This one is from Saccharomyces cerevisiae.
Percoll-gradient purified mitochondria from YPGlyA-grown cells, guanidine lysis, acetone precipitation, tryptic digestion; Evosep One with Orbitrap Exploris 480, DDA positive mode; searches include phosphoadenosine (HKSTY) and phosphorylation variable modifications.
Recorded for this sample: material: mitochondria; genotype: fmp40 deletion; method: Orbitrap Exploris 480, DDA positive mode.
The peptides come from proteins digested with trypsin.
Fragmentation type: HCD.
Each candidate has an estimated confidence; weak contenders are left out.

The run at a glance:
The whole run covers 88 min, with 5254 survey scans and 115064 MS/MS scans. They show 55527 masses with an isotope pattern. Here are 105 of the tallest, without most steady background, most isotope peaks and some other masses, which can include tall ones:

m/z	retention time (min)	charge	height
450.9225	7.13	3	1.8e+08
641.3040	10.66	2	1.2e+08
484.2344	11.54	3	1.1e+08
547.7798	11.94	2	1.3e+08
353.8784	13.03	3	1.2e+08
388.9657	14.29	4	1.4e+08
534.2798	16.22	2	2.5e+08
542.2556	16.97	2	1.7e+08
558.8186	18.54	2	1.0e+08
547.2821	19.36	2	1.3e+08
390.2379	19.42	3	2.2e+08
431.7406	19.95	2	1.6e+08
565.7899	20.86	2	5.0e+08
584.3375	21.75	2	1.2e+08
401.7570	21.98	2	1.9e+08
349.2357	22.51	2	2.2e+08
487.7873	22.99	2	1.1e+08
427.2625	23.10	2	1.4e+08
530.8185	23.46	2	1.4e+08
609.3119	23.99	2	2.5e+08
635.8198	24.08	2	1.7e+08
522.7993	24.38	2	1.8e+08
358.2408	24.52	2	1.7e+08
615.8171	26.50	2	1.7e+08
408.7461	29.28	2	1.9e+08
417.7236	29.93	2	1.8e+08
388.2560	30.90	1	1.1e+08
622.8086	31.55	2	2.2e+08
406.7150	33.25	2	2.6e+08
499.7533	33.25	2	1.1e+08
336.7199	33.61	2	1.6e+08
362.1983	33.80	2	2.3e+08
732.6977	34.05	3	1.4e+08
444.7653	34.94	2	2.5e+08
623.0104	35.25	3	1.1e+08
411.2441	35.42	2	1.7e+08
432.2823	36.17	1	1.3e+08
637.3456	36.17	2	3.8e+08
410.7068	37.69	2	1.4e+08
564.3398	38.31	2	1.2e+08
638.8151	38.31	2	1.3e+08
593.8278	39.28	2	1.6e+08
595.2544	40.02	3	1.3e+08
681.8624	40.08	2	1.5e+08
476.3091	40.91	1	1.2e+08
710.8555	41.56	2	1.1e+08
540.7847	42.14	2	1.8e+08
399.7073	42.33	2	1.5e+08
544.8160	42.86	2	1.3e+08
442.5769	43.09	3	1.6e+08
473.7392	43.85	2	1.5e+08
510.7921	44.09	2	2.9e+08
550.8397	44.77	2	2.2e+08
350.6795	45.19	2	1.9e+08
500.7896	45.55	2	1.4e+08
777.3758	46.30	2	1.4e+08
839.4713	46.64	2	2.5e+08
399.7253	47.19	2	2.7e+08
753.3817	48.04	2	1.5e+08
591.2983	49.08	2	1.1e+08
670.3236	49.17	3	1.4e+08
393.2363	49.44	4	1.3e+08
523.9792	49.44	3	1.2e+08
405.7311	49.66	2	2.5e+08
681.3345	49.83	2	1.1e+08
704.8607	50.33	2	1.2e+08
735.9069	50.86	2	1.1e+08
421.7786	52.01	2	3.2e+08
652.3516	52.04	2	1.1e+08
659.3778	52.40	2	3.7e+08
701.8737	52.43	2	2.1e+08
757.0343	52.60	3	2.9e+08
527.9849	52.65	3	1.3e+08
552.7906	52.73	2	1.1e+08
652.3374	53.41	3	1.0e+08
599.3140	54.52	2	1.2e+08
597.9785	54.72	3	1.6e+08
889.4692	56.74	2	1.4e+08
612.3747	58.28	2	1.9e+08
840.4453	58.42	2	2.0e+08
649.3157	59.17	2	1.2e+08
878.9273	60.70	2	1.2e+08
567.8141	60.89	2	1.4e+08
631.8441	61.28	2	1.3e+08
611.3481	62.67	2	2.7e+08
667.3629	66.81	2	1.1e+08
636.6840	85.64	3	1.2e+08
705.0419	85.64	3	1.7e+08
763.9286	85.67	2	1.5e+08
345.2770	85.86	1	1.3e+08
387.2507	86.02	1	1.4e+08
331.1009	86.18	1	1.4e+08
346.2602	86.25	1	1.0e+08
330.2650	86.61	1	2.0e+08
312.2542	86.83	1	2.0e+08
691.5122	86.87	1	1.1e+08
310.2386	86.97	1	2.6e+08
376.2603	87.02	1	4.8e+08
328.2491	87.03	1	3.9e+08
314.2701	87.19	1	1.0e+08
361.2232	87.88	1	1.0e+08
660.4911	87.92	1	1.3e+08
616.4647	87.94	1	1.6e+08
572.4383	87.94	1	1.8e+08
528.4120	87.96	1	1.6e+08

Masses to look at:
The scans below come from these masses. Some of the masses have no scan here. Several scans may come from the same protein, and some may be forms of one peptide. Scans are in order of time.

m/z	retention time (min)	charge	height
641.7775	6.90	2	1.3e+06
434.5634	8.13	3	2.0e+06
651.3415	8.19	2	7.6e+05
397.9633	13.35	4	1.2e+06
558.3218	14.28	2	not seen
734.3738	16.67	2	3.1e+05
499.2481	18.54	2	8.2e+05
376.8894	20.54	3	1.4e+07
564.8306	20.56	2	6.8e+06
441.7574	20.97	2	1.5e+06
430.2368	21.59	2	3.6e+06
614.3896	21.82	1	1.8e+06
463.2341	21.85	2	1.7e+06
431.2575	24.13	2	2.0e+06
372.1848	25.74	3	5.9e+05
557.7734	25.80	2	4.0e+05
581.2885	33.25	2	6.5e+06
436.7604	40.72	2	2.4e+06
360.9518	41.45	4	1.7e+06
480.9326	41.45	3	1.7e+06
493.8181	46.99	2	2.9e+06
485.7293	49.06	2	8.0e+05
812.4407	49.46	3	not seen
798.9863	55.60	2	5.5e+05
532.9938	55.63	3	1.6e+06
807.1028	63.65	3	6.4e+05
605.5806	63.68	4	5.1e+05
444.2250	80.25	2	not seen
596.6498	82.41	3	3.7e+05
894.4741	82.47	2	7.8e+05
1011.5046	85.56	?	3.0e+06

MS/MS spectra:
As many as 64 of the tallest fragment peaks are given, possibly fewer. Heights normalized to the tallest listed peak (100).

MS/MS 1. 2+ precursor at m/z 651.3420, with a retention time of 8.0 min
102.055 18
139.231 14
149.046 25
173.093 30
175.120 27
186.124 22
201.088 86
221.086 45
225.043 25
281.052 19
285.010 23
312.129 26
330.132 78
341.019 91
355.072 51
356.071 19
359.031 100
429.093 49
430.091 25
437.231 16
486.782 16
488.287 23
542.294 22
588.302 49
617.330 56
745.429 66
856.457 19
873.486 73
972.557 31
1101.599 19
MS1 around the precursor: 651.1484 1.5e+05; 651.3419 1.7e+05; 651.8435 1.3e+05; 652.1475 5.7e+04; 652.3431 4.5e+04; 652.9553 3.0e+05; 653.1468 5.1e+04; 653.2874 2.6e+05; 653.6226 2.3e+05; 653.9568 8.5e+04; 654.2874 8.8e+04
Marked peaks:
175.120 → y1
488.287 → y4
617.330 → y5
745.429 → y6
873.486 → y7
972.557 → y8
486.782 → y8(2+)
1101.599 → y9
201.088 → b2
330.132 → b3
856.457 → y7-NH3
542.294 → y9-H2O(2+)
173.093 → a2
102.055 → immonium E
Peptide candidates:
#1 AEEVQKEELAR	0.99

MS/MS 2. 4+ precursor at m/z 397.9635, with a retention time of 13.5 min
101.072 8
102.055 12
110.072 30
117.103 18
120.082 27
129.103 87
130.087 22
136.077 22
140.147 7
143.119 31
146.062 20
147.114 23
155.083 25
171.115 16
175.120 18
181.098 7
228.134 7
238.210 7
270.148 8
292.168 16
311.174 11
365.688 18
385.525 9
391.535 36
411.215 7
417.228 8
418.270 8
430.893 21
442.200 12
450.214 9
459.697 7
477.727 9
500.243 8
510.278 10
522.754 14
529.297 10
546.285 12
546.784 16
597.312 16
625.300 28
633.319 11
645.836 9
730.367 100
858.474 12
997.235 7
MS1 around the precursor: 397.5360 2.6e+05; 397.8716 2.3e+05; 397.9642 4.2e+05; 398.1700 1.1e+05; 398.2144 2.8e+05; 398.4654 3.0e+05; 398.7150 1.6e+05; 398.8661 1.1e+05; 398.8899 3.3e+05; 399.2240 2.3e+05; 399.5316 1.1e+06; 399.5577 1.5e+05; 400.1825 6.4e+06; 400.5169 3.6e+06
Marked peaks:
175.120 → y1
546.285 → y4
633.319 → y5
730.367 → y6
365.688 → y6(2+)
858.474 → y7
546.784 → y9(2+)
597.312 → y10(2+)
645.836 → y11(2+)
430.893 → y11(3+)
228.134 → b2
270.148 → internal APT
101.072 → immonium Q
110.072 → immonium H
136.077 → immonium Y
Peptide candidates:
#1 VQAPTAYKPSYAHR	0.99

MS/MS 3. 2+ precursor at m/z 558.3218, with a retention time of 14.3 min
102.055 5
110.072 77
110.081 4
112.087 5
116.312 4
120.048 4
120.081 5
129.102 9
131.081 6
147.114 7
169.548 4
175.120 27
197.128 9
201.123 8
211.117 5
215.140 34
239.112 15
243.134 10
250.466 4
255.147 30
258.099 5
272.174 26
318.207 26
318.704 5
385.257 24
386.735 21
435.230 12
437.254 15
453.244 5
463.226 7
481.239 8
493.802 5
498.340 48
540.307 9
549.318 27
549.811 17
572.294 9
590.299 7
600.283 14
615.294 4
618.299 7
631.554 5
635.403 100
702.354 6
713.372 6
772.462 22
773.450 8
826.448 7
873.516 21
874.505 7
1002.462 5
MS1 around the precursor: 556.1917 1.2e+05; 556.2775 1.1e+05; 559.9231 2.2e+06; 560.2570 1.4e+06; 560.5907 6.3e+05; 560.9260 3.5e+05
Marked peaks:
175.120 → y1
272.174 → y2
385.257 → y3
498.340 → y4
635.403 → y5
318.207 → y5(2+)
772.462 → y6
386.735 → y6(2+)
873.516 → y7
437.254 → y7(2+)
493.802 → y8(2+)
243.134 → b2
481.239 → b4
618.299 → b5
255.147 → y2-NH3
463.226 → b4-H2O
600.283 → b5-H2O
713.372 → b6-H2O
826.448 → b7-H2O
102.055 → a1
215.140 → a2
549.318 → precursor-H2O(2+)
549.811 → precursor-NH3(2+)
110.072 → immonium H
112.087 → immonium R-NH3
Peptide candidates:
#1 ELTHHLLPR	0.99

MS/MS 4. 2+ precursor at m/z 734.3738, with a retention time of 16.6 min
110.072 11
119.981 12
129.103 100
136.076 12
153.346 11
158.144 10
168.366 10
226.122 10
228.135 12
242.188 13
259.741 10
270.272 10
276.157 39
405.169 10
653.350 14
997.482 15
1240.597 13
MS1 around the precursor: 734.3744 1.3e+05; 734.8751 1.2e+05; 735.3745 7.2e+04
Marked peaks:
276.157 → y2
653.350 → y5
997.482 → y8
1240.597 → y10
228.135 → b2
136.076 → immonium Y
Peptide candidates:
#1 INDKNTEYTLKE	0.90

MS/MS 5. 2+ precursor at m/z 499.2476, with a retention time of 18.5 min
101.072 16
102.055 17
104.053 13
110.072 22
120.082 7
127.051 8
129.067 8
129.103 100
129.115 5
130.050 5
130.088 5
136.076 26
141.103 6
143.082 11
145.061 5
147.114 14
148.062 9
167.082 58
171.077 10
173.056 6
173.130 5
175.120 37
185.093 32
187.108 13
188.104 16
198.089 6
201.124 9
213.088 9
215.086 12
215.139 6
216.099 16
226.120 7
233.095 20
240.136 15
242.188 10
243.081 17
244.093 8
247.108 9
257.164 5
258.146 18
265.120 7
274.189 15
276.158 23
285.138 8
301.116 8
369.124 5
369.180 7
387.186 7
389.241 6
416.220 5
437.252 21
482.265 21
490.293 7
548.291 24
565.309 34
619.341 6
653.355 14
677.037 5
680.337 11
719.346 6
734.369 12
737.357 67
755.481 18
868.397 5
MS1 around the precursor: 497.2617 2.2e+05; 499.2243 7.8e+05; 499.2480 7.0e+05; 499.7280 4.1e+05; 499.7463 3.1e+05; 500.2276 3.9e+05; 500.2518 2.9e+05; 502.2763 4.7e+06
Marked peaks:
148.062 → y1
276.158 → y2
389.241 → y3
490.293 → y4
653.355 → y5
216.099 → b2
130.050 → y1-H2O
258.146 → y2-H2O
198.089 → b2-H2O
188.104 → a2
102.055 → immonium E
136.076 → immonium Y
Peptide candidates:
#1 NTEYTLKE	0.99

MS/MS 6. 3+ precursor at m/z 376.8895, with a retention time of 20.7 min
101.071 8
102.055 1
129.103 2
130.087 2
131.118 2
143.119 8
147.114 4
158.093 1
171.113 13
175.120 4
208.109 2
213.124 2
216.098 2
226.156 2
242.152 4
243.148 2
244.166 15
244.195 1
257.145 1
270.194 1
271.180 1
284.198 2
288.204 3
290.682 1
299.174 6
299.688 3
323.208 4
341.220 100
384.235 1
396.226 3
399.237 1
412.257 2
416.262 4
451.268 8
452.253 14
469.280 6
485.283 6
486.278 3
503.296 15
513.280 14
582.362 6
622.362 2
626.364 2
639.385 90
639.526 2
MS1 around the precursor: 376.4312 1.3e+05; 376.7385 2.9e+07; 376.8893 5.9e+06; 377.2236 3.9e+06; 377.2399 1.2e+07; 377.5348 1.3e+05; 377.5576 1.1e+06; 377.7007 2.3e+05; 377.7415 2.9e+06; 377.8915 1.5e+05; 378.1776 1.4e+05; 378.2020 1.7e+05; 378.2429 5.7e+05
Marked peaks:
175.120 → y1
288.204 → y2
416.262 → y3
503.296 → y4
270.194 → b2
384.235 → b3
513.280 → b4
257.145 → b4(2+)
626.364 → b5
158.093 → y1-NH3
271.180 → y2-NH3
399.237 → y3-NH3
485.283 → y4-H2O
243.148 → y4-H2O(2+)
299.688 → y5-H2O(2+)
101.071 → immonium Q
102.055 → immonium E
Peptide candidates:
#1 IRNELSQLR	0.99
Likely interfering peptide: IGIQPPK, 2+, precursor 376.74. Ions: y1 147.114, b2 171.113, y2 244.166, b3 284.198, y3 341.220, b4 412.257, y4 469.280, y5 582.362, y6 639.385

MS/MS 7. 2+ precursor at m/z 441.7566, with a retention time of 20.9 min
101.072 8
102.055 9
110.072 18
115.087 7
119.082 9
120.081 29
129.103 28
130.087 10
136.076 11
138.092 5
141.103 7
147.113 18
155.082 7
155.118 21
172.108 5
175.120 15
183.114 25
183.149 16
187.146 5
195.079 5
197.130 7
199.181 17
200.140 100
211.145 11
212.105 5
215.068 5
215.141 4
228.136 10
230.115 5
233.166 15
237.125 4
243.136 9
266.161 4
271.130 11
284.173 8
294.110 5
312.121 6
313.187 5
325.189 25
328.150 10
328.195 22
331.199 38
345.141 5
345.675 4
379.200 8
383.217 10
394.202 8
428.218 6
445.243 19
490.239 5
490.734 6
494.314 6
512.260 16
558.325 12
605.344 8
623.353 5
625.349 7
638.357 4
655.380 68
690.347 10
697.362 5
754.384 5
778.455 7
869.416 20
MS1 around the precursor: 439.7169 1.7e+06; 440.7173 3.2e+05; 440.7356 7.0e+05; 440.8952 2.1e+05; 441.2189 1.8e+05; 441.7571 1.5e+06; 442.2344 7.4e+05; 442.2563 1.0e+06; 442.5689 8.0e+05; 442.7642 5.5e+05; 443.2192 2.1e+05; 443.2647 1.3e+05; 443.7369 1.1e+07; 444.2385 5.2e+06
Marked peaks:
147.113 → y1
331.199 → y3
445.243 → y4
558.325 → y5
655.380 → y6
328.195 → y6(2+)
228.136 → b2
325.189 → b3
129.103 → y1-H2O
130.087 → y1-NH3
313.187 → y3-H2O
428.218 → y4-NH3
638.357 → y6-NH3
200.140 → a2
183.149 → internal LP-CO
211.145 → internal LP
212.105 → internal NP
Peptide candidates:
#1 NLPLNPSK	0.99

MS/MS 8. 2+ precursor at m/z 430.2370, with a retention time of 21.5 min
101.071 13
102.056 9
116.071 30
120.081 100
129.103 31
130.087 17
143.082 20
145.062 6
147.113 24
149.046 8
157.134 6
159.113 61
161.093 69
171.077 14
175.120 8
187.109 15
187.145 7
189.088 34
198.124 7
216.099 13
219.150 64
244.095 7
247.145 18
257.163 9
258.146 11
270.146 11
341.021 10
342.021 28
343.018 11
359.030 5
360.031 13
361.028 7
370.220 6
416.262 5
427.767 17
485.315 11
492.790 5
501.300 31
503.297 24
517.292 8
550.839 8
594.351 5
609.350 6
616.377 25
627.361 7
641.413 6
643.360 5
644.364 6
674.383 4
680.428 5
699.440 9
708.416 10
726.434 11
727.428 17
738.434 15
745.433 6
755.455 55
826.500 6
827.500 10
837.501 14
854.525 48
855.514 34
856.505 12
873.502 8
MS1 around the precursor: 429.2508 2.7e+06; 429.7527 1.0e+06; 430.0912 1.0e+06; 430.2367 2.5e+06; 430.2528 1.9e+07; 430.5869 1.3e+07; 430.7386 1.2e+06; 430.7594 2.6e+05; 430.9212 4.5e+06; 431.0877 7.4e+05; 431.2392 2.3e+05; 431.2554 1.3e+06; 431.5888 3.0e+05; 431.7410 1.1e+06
Compared with scan 6, the neutral mass is about 269.19 Da lighter. The peaks in common include that scan's y1, y3 and y4. Moved by the same mass: that scan's b4 to 244.095 (b2 here).
Marked peaks:
175.120 → y1
416.262 → y3
503.297 → y4
616.377 → y5
745.433 → y6
244.095 → b2
727.428 → y6-H2O
216.099 → a2
101.071 → immonium Q
102.056 → immonium E
Peptide candidates:
#1 NELSQLR	0.80
Likely interfering peptide: TSVFVNRPLQK, 3+, precursor 430.25. Ions: y1 147.113, b2 189.088, y4 485.315, y5 641.413, y6 755.455, y7 854.525

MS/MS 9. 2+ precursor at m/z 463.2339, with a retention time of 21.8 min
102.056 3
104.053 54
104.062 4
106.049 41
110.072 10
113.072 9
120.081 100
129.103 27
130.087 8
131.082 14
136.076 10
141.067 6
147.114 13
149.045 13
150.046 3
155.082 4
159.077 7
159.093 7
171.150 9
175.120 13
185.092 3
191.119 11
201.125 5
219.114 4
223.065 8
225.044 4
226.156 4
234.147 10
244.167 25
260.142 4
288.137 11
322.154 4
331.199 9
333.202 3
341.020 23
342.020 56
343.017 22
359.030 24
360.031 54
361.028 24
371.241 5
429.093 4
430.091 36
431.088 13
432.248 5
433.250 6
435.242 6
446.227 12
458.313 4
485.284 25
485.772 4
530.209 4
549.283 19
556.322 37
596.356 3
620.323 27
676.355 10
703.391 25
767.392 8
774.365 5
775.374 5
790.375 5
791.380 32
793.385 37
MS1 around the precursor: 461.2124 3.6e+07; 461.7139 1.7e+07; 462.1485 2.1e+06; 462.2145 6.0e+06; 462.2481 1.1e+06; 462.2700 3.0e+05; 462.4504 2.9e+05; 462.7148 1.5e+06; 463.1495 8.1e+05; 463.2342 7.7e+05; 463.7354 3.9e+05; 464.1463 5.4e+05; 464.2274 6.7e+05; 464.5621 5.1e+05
Marked peaks:
175.120 → y1
322.154 → y2
435.242 → y3
549.283 → y4
620.323 → y5
767.392 → y6
159.077 → b2
371.241 → y3-CH4SO
485.284 → y4-CH4SO
556.322 → y5-CH4SO
703.391 → y6-CH4SO
141.067 → b2-H2O
288.137 → b3-H2O
131.082 → a2
104.053 → immonium M
120.081 → immonium F
Peptide candidates:
#1 GTFANIM[+15.9949]R	0.99

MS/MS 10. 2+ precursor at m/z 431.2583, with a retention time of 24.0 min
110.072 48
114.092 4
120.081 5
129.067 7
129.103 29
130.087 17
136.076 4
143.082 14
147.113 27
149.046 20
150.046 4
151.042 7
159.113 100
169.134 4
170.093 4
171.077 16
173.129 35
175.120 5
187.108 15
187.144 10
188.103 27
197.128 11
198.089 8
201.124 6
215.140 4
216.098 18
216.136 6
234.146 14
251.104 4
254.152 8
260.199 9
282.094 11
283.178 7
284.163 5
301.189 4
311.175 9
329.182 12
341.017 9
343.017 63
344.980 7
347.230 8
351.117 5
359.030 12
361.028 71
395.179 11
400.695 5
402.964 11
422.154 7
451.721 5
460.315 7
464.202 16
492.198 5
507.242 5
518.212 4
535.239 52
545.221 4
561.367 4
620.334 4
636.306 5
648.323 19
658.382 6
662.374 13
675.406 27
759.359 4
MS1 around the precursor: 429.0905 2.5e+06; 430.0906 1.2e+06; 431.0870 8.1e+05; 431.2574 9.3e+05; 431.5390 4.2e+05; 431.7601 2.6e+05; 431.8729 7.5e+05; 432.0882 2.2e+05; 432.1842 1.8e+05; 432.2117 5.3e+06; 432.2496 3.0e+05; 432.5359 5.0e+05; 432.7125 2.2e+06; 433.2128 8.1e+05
Marked peaks:
147.113 → y1
234.146 → y2
347.230 → y3
460.315 → y4
561.367 → y5
675.406 → y6
187.108 → b2
129.103 → y1-H2O
130.087 → y1-NH3
216.136 → y2-H2O
658.382 → y6-NH3
159.113 → a2
311.175 → internal NTL-H2O
329.182 → internal NTL
Peptide candidates:
#1 SVNTLLSK	0.99

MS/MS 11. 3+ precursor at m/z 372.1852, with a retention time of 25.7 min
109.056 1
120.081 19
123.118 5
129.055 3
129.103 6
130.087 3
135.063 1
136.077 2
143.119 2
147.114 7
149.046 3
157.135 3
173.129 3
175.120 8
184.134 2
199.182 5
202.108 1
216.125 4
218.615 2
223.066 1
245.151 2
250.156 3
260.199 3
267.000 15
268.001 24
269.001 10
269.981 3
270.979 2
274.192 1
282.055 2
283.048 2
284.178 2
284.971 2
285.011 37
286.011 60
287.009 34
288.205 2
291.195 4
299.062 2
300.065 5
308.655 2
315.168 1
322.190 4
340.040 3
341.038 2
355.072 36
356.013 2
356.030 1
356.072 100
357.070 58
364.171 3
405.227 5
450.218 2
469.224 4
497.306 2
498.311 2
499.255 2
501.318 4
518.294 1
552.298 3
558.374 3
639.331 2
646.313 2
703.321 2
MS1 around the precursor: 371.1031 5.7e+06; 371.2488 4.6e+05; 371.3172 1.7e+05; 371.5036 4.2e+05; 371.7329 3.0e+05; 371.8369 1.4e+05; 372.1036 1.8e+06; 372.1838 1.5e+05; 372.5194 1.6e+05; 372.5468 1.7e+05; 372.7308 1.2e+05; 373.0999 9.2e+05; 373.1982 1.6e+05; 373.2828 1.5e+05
Marked peaks:
175.120 → y1
322.190 → y2
469.224 → y3
308.655 → y4(2+)
703.321 → y5
315.168 → b3
499.255 → b5
646.313 → b6
405.227 → y3-CH4SO
552.298 → y4-CH4SO
639.331 → y5-CH4SO
120.081 → immonium F
Peptide candidates:
#1 KEGPSFM[+15.9949]FR	0.90

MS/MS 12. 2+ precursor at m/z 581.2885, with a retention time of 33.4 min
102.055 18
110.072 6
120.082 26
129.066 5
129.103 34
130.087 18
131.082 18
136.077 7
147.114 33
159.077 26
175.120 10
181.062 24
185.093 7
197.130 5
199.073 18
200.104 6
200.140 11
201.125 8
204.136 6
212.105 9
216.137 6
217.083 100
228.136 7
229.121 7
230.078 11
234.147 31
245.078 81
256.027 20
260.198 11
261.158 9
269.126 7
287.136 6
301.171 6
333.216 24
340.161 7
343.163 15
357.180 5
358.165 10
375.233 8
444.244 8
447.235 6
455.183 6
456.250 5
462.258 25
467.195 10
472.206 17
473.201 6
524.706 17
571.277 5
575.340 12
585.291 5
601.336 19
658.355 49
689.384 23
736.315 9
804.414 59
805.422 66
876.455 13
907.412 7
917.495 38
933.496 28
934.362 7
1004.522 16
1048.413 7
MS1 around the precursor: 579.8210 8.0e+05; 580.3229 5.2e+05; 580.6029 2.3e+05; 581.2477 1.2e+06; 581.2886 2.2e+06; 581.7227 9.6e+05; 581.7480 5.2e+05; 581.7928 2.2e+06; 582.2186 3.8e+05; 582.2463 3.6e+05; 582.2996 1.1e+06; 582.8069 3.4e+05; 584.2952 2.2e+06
Marked peaks:
147.114 → y1
234.147 → y2
333.216 → y3
462.258 → y4
575.340 → y5
689.384 → y6
804.414 → y7
917.495 → y8
245.078 → b2
358.165 → b3
129.103 → y1-H2O
130.087 → y1-NH3
216.137 → y2-H2O
444.244 → y4-H2O
455.183 → b4-H2O
217.083 → a2
200.140 → internal NI-CO
201.125 → internal LD-CO
228.136 → internal NI
229.121 → internal LD
230.078 → internal DN
343.163 → internal LDN
357.180 → internal NIE
456.250 → internal LDNI
472.206 → internal ELDN
102.055 → immonium E
Peptide candidates:
#1 DELDNIEVSK	0.99

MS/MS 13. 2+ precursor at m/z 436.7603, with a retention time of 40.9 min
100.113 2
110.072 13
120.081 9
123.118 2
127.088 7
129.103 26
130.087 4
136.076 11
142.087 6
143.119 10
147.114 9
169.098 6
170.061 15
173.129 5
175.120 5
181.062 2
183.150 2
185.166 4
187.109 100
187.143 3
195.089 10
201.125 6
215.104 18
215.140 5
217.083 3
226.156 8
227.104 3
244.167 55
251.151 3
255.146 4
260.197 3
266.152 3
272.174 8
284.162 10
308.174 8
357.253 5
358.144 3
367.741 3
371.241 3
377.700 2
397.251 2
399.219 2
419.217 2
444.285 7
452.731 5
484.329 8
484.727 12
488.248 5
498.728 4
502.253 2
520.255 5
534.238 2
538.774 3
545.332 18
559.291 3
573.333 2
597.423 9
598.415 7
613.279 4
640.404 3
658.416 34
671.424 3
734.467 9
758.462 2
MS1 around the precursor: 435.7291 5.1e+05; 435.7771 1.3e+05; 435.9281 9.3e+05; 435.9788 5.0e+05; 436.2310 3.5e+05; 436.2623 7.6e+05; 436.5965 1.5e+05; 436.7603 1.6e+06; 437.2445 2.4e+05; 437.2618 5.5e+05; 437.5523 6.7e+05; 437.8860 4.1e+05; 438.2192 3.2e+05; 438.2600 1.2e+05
Marked peaks:
147.114 → y1
244.167 → y2
357.253 → y3
444.285 → y4
545.332 → y5
658.416 → y6
215.104 → b2
129.103 → y1-H2O
130.087 → y1-NH3
226.156 → y2-H2O
640.404 → y6-H2O
187.109 → a2
173.129 → internal SL-CO
187.143 → internal LT-CO
201.125 → internal SL
215.140 → internal LT
Peptide candidates:
#1 DVLTSLPK	0.99

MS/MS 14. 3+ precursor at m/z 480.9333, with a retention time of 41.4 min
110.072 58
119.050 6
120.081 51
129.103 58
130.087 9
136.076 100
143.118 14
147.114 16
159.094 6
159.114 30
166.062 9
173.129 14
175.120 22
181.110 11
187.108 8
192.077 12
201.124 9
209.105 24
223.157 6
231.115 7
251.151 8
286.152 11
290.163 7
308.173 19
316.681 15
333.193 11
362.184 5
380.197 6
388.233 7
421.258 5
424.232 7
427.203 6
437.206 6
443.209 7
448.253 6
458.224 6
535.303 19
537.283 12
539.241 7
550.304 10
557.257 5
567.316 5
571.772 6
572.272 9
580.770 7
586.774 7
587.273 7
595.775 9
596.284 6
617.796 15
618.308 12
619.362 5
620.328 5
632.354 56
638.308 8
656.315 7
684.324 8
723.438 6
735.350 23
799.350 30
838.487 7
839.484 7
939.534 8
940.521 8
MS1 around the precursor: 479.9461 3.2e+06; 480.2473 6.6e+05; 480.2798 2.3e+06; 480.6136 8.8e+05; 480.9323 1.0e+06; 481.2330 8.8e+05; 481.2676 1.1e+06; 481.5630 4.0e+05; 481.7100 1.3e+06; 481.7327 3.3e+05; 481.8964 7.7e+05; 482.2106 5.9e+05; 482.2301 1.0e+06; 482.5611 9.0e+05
Marked peaks:
175.120 → y1
388.233 → y3
535.303 → y4
632.354 → y5
316.681 → y5(2+)
567.316 → y9(2+)
424.232 → y10(3+)
308.173 → b3
421.258 → b4
550.304 → b5
290.163 → b3-H2O
143.118 → a2
362.184 → internal HLE-H2O
380.197 → internal HLE
110.072 → immonium H
120.081 → immonium F
Peptide candidates:
#1 GLHLEMKPFNVR	0.99

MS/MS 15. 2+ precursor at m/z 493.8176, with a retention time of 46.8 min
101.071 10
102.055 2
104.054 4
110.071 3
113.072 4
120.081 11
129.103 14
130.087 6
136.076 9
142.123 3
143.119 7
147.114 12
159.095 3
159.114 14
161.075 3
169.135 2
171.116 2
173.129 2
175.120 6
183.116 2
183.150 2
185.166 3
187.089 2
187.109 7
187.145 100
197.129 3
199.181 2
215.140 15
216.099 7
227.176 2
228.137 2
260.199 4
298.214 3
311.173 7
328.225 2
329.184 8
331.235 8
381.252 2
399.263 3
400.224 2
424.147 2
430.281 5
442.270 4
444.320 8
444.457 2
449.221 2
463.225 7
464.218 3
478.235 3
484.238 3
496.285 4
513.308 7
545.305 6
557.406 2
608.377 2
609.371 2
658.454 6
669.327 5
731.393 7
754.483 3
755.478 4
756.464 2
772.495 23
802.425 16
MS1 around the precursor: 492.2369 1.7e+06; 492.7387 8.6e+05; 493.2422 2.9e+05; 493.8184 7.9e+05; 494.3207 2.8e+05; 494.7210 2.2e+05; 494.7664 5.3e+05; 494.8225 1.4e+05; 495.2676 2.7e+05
Marked peaks:
147.114 → y1
260.199 → y2
331.235 → y3
444.320 → y4
557.406 → y5
658.454 → y6
772.495 → y7
215.140 → b2
329.184 → b3
129.103 → y1-H2O
130.087 → y1-NH3
754.483 → y7-H2O
197.129 → b2-H2O
311.173 → b3-H2O
187.145 → a2
199.181 → internal II-CO
216.099 → internal NT
227.176 → internal II
228.137 → internal LN
298.214 → internal IIA
328.225 → internal TII
399.263 → internal TIIA
442.270 → internal LNTI
Peptide candidates:
#1 TLNTIIAIK	0.99

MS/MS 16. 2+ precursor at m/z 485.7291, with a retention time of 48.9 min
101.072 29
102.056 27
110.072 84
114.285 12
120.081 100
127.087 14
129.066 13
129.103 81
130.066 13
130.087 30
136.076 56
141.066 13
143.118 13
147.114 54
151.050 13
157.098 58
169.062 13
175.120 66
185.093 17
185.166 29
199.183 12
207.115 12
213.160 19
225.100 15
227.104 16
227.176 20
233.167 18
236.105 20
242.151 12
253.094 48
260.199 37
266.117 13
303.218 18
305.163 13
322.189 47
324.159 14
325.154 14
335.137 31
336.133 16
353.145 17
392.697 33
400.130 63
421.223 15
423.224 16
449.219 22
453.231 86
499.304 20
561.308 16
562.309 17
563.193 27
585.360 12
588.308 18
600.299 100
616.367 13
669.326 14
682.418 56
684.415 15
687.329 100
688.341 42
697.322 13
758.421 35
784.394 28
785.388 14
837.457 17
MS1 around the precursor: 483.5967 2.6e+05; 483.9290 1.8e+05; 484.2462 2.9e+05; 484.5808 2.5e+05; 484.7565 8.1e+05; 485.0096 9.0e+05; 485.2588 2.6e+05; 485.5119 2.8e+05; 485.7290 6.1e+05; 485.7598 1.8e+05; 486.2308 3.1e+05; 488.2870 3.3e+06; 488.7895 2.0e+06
Marked peaks:
175.120 → y1
322.189 → y2
453.231 → y3
600.299 → y4
687.329 → y5
784.394 → y6
392.697 → y6(2+)
305.163 → y2-NH3
669.326 → y5-H2O
169.062 → b2-H2O
266.117 → b3-H2O
353.145 → b4-H2O
102.056 → a1
120.081 → immonium F
Peptide candidates:
#1 EGPSFMFR	0.99

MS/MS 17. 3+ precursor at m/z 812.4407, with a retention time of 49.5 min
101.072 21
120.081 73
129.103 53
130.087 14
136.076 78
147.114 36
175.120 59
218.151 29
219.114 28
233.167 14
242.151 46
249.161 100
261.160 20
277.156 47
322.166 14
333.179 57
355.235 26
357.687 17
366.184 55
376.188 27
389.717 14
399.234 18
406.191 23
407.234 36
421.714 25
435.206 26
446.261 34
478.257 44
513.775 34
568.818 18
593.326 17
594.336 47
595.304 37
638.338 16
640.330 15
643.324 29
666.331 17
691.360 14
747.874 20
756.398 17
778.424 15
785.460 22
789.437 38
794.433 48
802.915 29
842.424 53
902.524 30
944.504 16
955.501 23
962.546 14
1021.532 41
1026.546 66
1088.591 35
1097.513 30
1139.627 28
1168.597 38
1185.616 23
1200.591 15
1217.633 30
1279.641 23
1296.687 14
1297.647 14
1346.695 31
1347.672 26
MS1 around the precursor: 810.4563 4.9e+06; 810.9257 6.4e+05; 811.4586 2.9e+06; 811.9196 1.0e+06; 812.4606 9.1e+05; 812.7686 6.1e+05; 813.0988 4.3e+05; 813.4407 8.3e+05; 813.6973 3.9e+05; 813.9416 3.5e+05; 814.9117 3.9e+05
Marked peaks:
147.114 → y1
407.234 → y3
1021.532 → y9
1168.597 → y10
399.234 → b3
643.324 → b5
322.166 → b5(2+)
357.687 → b6(2+)
842.424 → b7
421.714 → b7(2+)
955.501 → b8
478.257 → b8(2+)
1026.546 → b9
513.775 → b9(2+)
1139.627 → b10
129.103 → y1-H2O
130.087 → y1-NH3
1279.641 → y11-NH3
640.330 → y11-NH3(2+)
778.424 → b7-CH4SO
962.546 → b9-CH4SO
101.072 → immonium Q
120.081 → immonium F
136.076 → immonium Y
Peptide candidates:
#1 RLEPM[+15.9949]AQLAIQFGNDSIKPYK	0.90

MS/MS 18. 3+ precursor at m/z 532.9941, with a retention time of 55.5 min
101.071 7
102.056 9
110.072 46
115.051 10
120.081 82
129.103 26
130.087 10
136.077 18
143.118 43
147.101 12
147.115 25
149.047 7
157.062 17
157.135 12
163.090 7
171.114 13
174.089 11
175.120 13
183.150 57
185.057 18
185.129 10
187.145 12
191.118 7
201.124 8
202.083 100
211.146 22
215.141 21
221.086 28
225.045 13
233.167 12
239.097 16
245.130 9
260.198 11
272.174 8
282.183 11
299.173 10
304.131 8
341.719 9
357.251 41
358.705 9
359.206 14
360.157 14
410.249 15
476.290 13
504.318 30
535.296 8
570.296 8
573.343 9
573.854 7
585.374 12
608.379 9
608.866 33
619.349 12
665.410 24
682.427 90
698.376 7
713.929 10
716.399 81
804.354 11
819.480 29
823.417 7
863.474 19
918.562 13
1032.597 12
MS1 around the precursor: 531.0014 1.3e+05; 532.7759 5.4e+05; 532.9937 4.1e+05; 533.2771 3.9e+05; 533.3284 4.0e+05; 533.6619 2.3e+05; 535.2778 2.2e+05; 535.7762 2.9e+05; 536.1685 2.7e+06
Marked peaks:
175.120 → y1
272.174 → y2
585.374 → y5
682.427 → y6
341.719 → y6(2+)
819.480 → y7
410.249 → y7(2+)
918.562 → y8
1032.597 → y9
573.343 → y10(2+)
608.866 → y11(2+)
665.410 → y12(2+)
713.929 → y13(2+)
476.290 → y13(3+)
171.114 → b2
143.118 → a2
282.183 → internal PLA
299.173 → internal ALN
608.379 → internal PLALNV
110.072 → immonium H
Peptide candidates:
#1 AVPLALNVHPSLLPR	0.99
Likely interfering peptide: SNFPDFPLK, 2+, precursor 532.78. Ions: y1 147.115, b2 202.083, y2 260.198, y3 357.251, y4 504.318, y5 619.349, y6 716.399, y7 863.474

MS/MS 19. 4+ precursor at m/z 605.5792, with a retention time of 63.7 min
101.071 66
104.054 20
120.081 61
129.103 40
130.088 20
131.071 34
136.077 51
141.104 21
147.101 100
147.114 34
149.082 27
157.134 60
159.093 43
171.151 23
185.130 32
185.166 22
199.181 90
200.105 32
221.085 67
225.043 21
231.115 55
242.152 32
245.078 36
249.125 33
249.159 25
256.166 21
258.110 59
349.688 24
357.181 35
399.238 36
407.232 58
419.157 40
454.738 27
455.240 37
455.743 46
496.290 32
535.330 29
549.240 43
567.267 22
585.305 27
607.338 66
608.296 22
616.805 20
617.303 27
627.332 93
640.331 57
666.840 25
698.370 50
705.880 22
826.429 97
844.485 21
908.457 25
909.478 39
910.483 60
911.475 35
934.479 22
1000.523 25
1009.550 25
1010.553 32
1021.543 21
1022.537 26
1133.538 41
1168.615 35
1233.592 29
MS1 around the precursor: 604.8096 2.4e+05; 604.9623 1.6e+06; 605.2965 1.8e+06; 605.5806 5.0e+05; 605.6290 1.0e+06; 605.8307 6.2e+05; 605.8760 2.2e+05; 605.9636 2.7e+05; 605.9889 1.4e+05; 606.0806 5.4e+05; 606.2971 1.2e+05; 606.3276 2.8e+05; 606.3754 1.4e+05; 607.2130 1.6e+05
Relative to scan 17, this peptide measures about 16.01 Da lighter. Shared peaks include that scan's b3, y1, y3, y9 and y10. Moved by the same mass, divided by the ion's charge: that scan's b6(2+) to 349.688, b7 to 826.429, b9 to 1010.553.
Marked peaks:
147.114 → y1
407.232 → y3
535.330 → y4
1021.543 → y9
1168.615 → y10
399.238 → b3
496.290 → b4
627.332 → b5
698.370 → b6
349.688 → b6(2+)
826.429 → b7
1010.553 → b9
129.103 → y1-H2O
130.088 → y1-NH3
640.331 → y11-NH3(2+)
934.479 → b17-NH3(2+)
101.071 → immonium Q
104.054 → immonium M
120.081 → immonium F
136.077 → immonium Y
Peptide candidates:
#1 RLEPMAQLAIQFGNDSIKPYK	0.99

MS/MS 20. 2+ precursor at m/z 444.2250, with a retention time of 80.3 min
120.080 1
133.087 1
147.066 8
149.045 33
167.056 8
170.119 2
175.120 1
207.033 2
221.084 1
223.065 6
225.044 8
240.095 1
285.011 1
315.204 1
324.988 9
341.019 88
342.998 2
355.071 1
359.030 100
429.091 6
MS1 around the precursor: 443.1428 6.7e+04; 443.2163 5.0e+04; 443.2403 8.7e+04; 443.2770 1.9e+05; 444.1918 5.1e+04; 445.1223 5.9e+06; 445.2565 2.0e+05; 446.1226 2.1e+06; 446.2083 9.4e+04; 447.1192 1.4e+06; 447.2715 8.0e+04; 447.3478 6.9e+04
Marked peaks: no ion series assigned
Peptide candidates: no peptide assigned

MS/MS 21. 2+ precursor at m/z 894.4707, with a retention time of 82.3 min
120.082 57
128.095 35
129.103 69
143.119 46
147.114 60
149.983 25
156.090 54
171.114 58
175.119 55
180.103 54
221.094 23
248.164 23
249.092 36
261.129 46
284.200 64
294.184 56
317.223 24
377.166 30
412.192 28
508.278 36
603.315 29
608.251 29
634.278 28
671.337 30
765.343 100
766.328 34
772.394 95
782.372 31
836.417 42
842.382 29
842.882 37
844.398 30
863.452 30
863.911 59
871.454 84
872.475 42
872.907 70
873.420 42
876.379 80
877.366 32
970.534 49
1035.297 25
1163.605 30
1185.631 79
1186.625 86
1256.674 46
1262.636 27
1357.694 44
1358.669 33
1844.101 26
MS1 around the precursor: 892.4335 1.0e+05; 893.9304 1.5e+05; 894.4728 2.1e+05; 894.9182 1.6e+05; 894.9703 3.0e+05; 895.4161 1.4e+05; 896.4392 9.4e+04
Marked peaks:
147.114 → y1
294.184 → y2
508.278 → y4
671.337 → y5
772.394 → y6
871.454 → y7
970.534 → y8
1185.631 → y10
1256.674 → y11
1357.694 → y12
171.114 → b2
284.200 → b3
603.315 → b6
129.103 → y1-H2O
1262.636 → b12-H2O
143.119 → a2
120.082 → immonium F
1186.625 → y10 M+1
Peptide candidates:
#1 GILM[+15.9949]TASQVVTYDVFK	0.99

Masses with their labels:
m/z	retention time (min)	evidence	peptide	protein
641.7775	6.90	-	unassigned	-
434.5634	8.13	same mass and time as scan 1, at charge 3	AEEVQKEELAR	CBP4
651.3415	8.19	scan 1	AEEVQKEELAR	CBP4
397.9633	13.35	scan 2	VQAPTAYKPSYAHR	FMT1
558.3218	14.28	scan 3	ELTHHLLPR	QCR7
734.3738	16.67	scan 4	INDKNTEYTLKE	MRX9
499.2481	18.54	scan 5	NTEYTLKE	MRX9
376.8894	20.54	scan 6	IRNELSQLR	CBP4
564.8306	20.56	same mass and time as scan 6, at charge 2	IRNELSQLR	CBP4
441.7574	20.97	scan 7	NLPLNPSK	MRX9
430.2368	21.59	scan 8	NELSQLR (uncertain)	CBP4, if the peptide is right
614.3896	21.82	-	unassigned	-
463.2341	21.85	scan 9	GTFANIM[+15.9949]R	AYR1
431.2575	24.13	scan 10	SVNTLLSK	MRX9
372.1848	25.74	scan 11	KEGPSFM[+15.9949]FR	DIC1
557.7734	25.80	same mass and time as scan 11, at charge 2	KEGPSFM[+15.9949]FR	DIC1
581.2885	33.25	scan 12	DELDNIEVSK	QCR7
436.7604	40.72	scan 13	DVLTSLPK	MRX9
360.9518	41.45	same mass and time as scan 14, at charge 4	GLHLEMKPFNVR	AYR1
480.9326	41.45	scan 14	GLHLEMKPFNVR	AYR1
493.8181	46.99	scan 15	TLNTIIAIK	MRX9
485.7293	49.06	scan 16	EGPSFMFR	DIC1
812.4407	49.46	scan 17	RLEPM[+15.9949]AQLAIQFGNDSIKPYK	AYR1
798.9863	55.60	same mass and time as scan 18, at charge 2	AVPLALNVHPSLLPR	FMT1
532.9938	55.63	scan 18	AVPLALNVHPSLLPR	FMT1
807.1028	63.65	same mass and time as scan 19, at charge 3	RLEPMAQLAIQFGNDSIKPYK	AYR1
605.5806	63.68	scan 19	RLEPMAQLAIQFGNDSIKPYK	AYR1
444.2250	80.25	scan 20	unassigned	-
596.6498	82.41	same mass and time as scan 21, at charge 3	GILM[+15.9949]TASQVVTYDVFK	DIC1
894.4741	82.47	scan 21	GILM[+15.9949]TASQVVTYDVFK	DIC1
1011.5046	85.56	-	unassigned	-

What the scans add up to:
- Scans 1 and 6: 2 peptides of Assembly factor CBP4 (CBP4, P37267). These scans cover residues 105-124 of its 147 residues. Scan 8 may belong here too.
- Scans 2 and 18: 2 peptides of Methionyl-tRNA formyltransferase, mitochondrial (FMT1, P32785). These scans cover residues 149-163 and 262-275 of its 401 residues.
- Scans 3 and 12: 2 peptides of Cytochrome b-c1 complex subunit 7, mitochondrial (QCR7, P00128). These scans cover residues 82-90 and 118-127 of its 127 residues.
- Scans 4, 5, 7, 10, 13 and 15: 6 peptides of MIOREX complex component 9 (MRX9, Q07349). These scans cover residues 183-190, 314-321, 371-387 and 409-420 of its 420 residues.
- Scans 9, 14, 17 and 19: 3 peptides of NADPH-dependent 1-acyldihydroxyacetone phosphate reductase (AYR1, P40471). These scans cover residues 42-62, 170-181 and 253-260 of its 297 residues.
- Scans 11, 16 and 21: 3 peptides of Mitochondrial dicarboxylate transporter (DIC1, Q06143). These scans cover residues 178-193 and 255-263 of its 298 residues.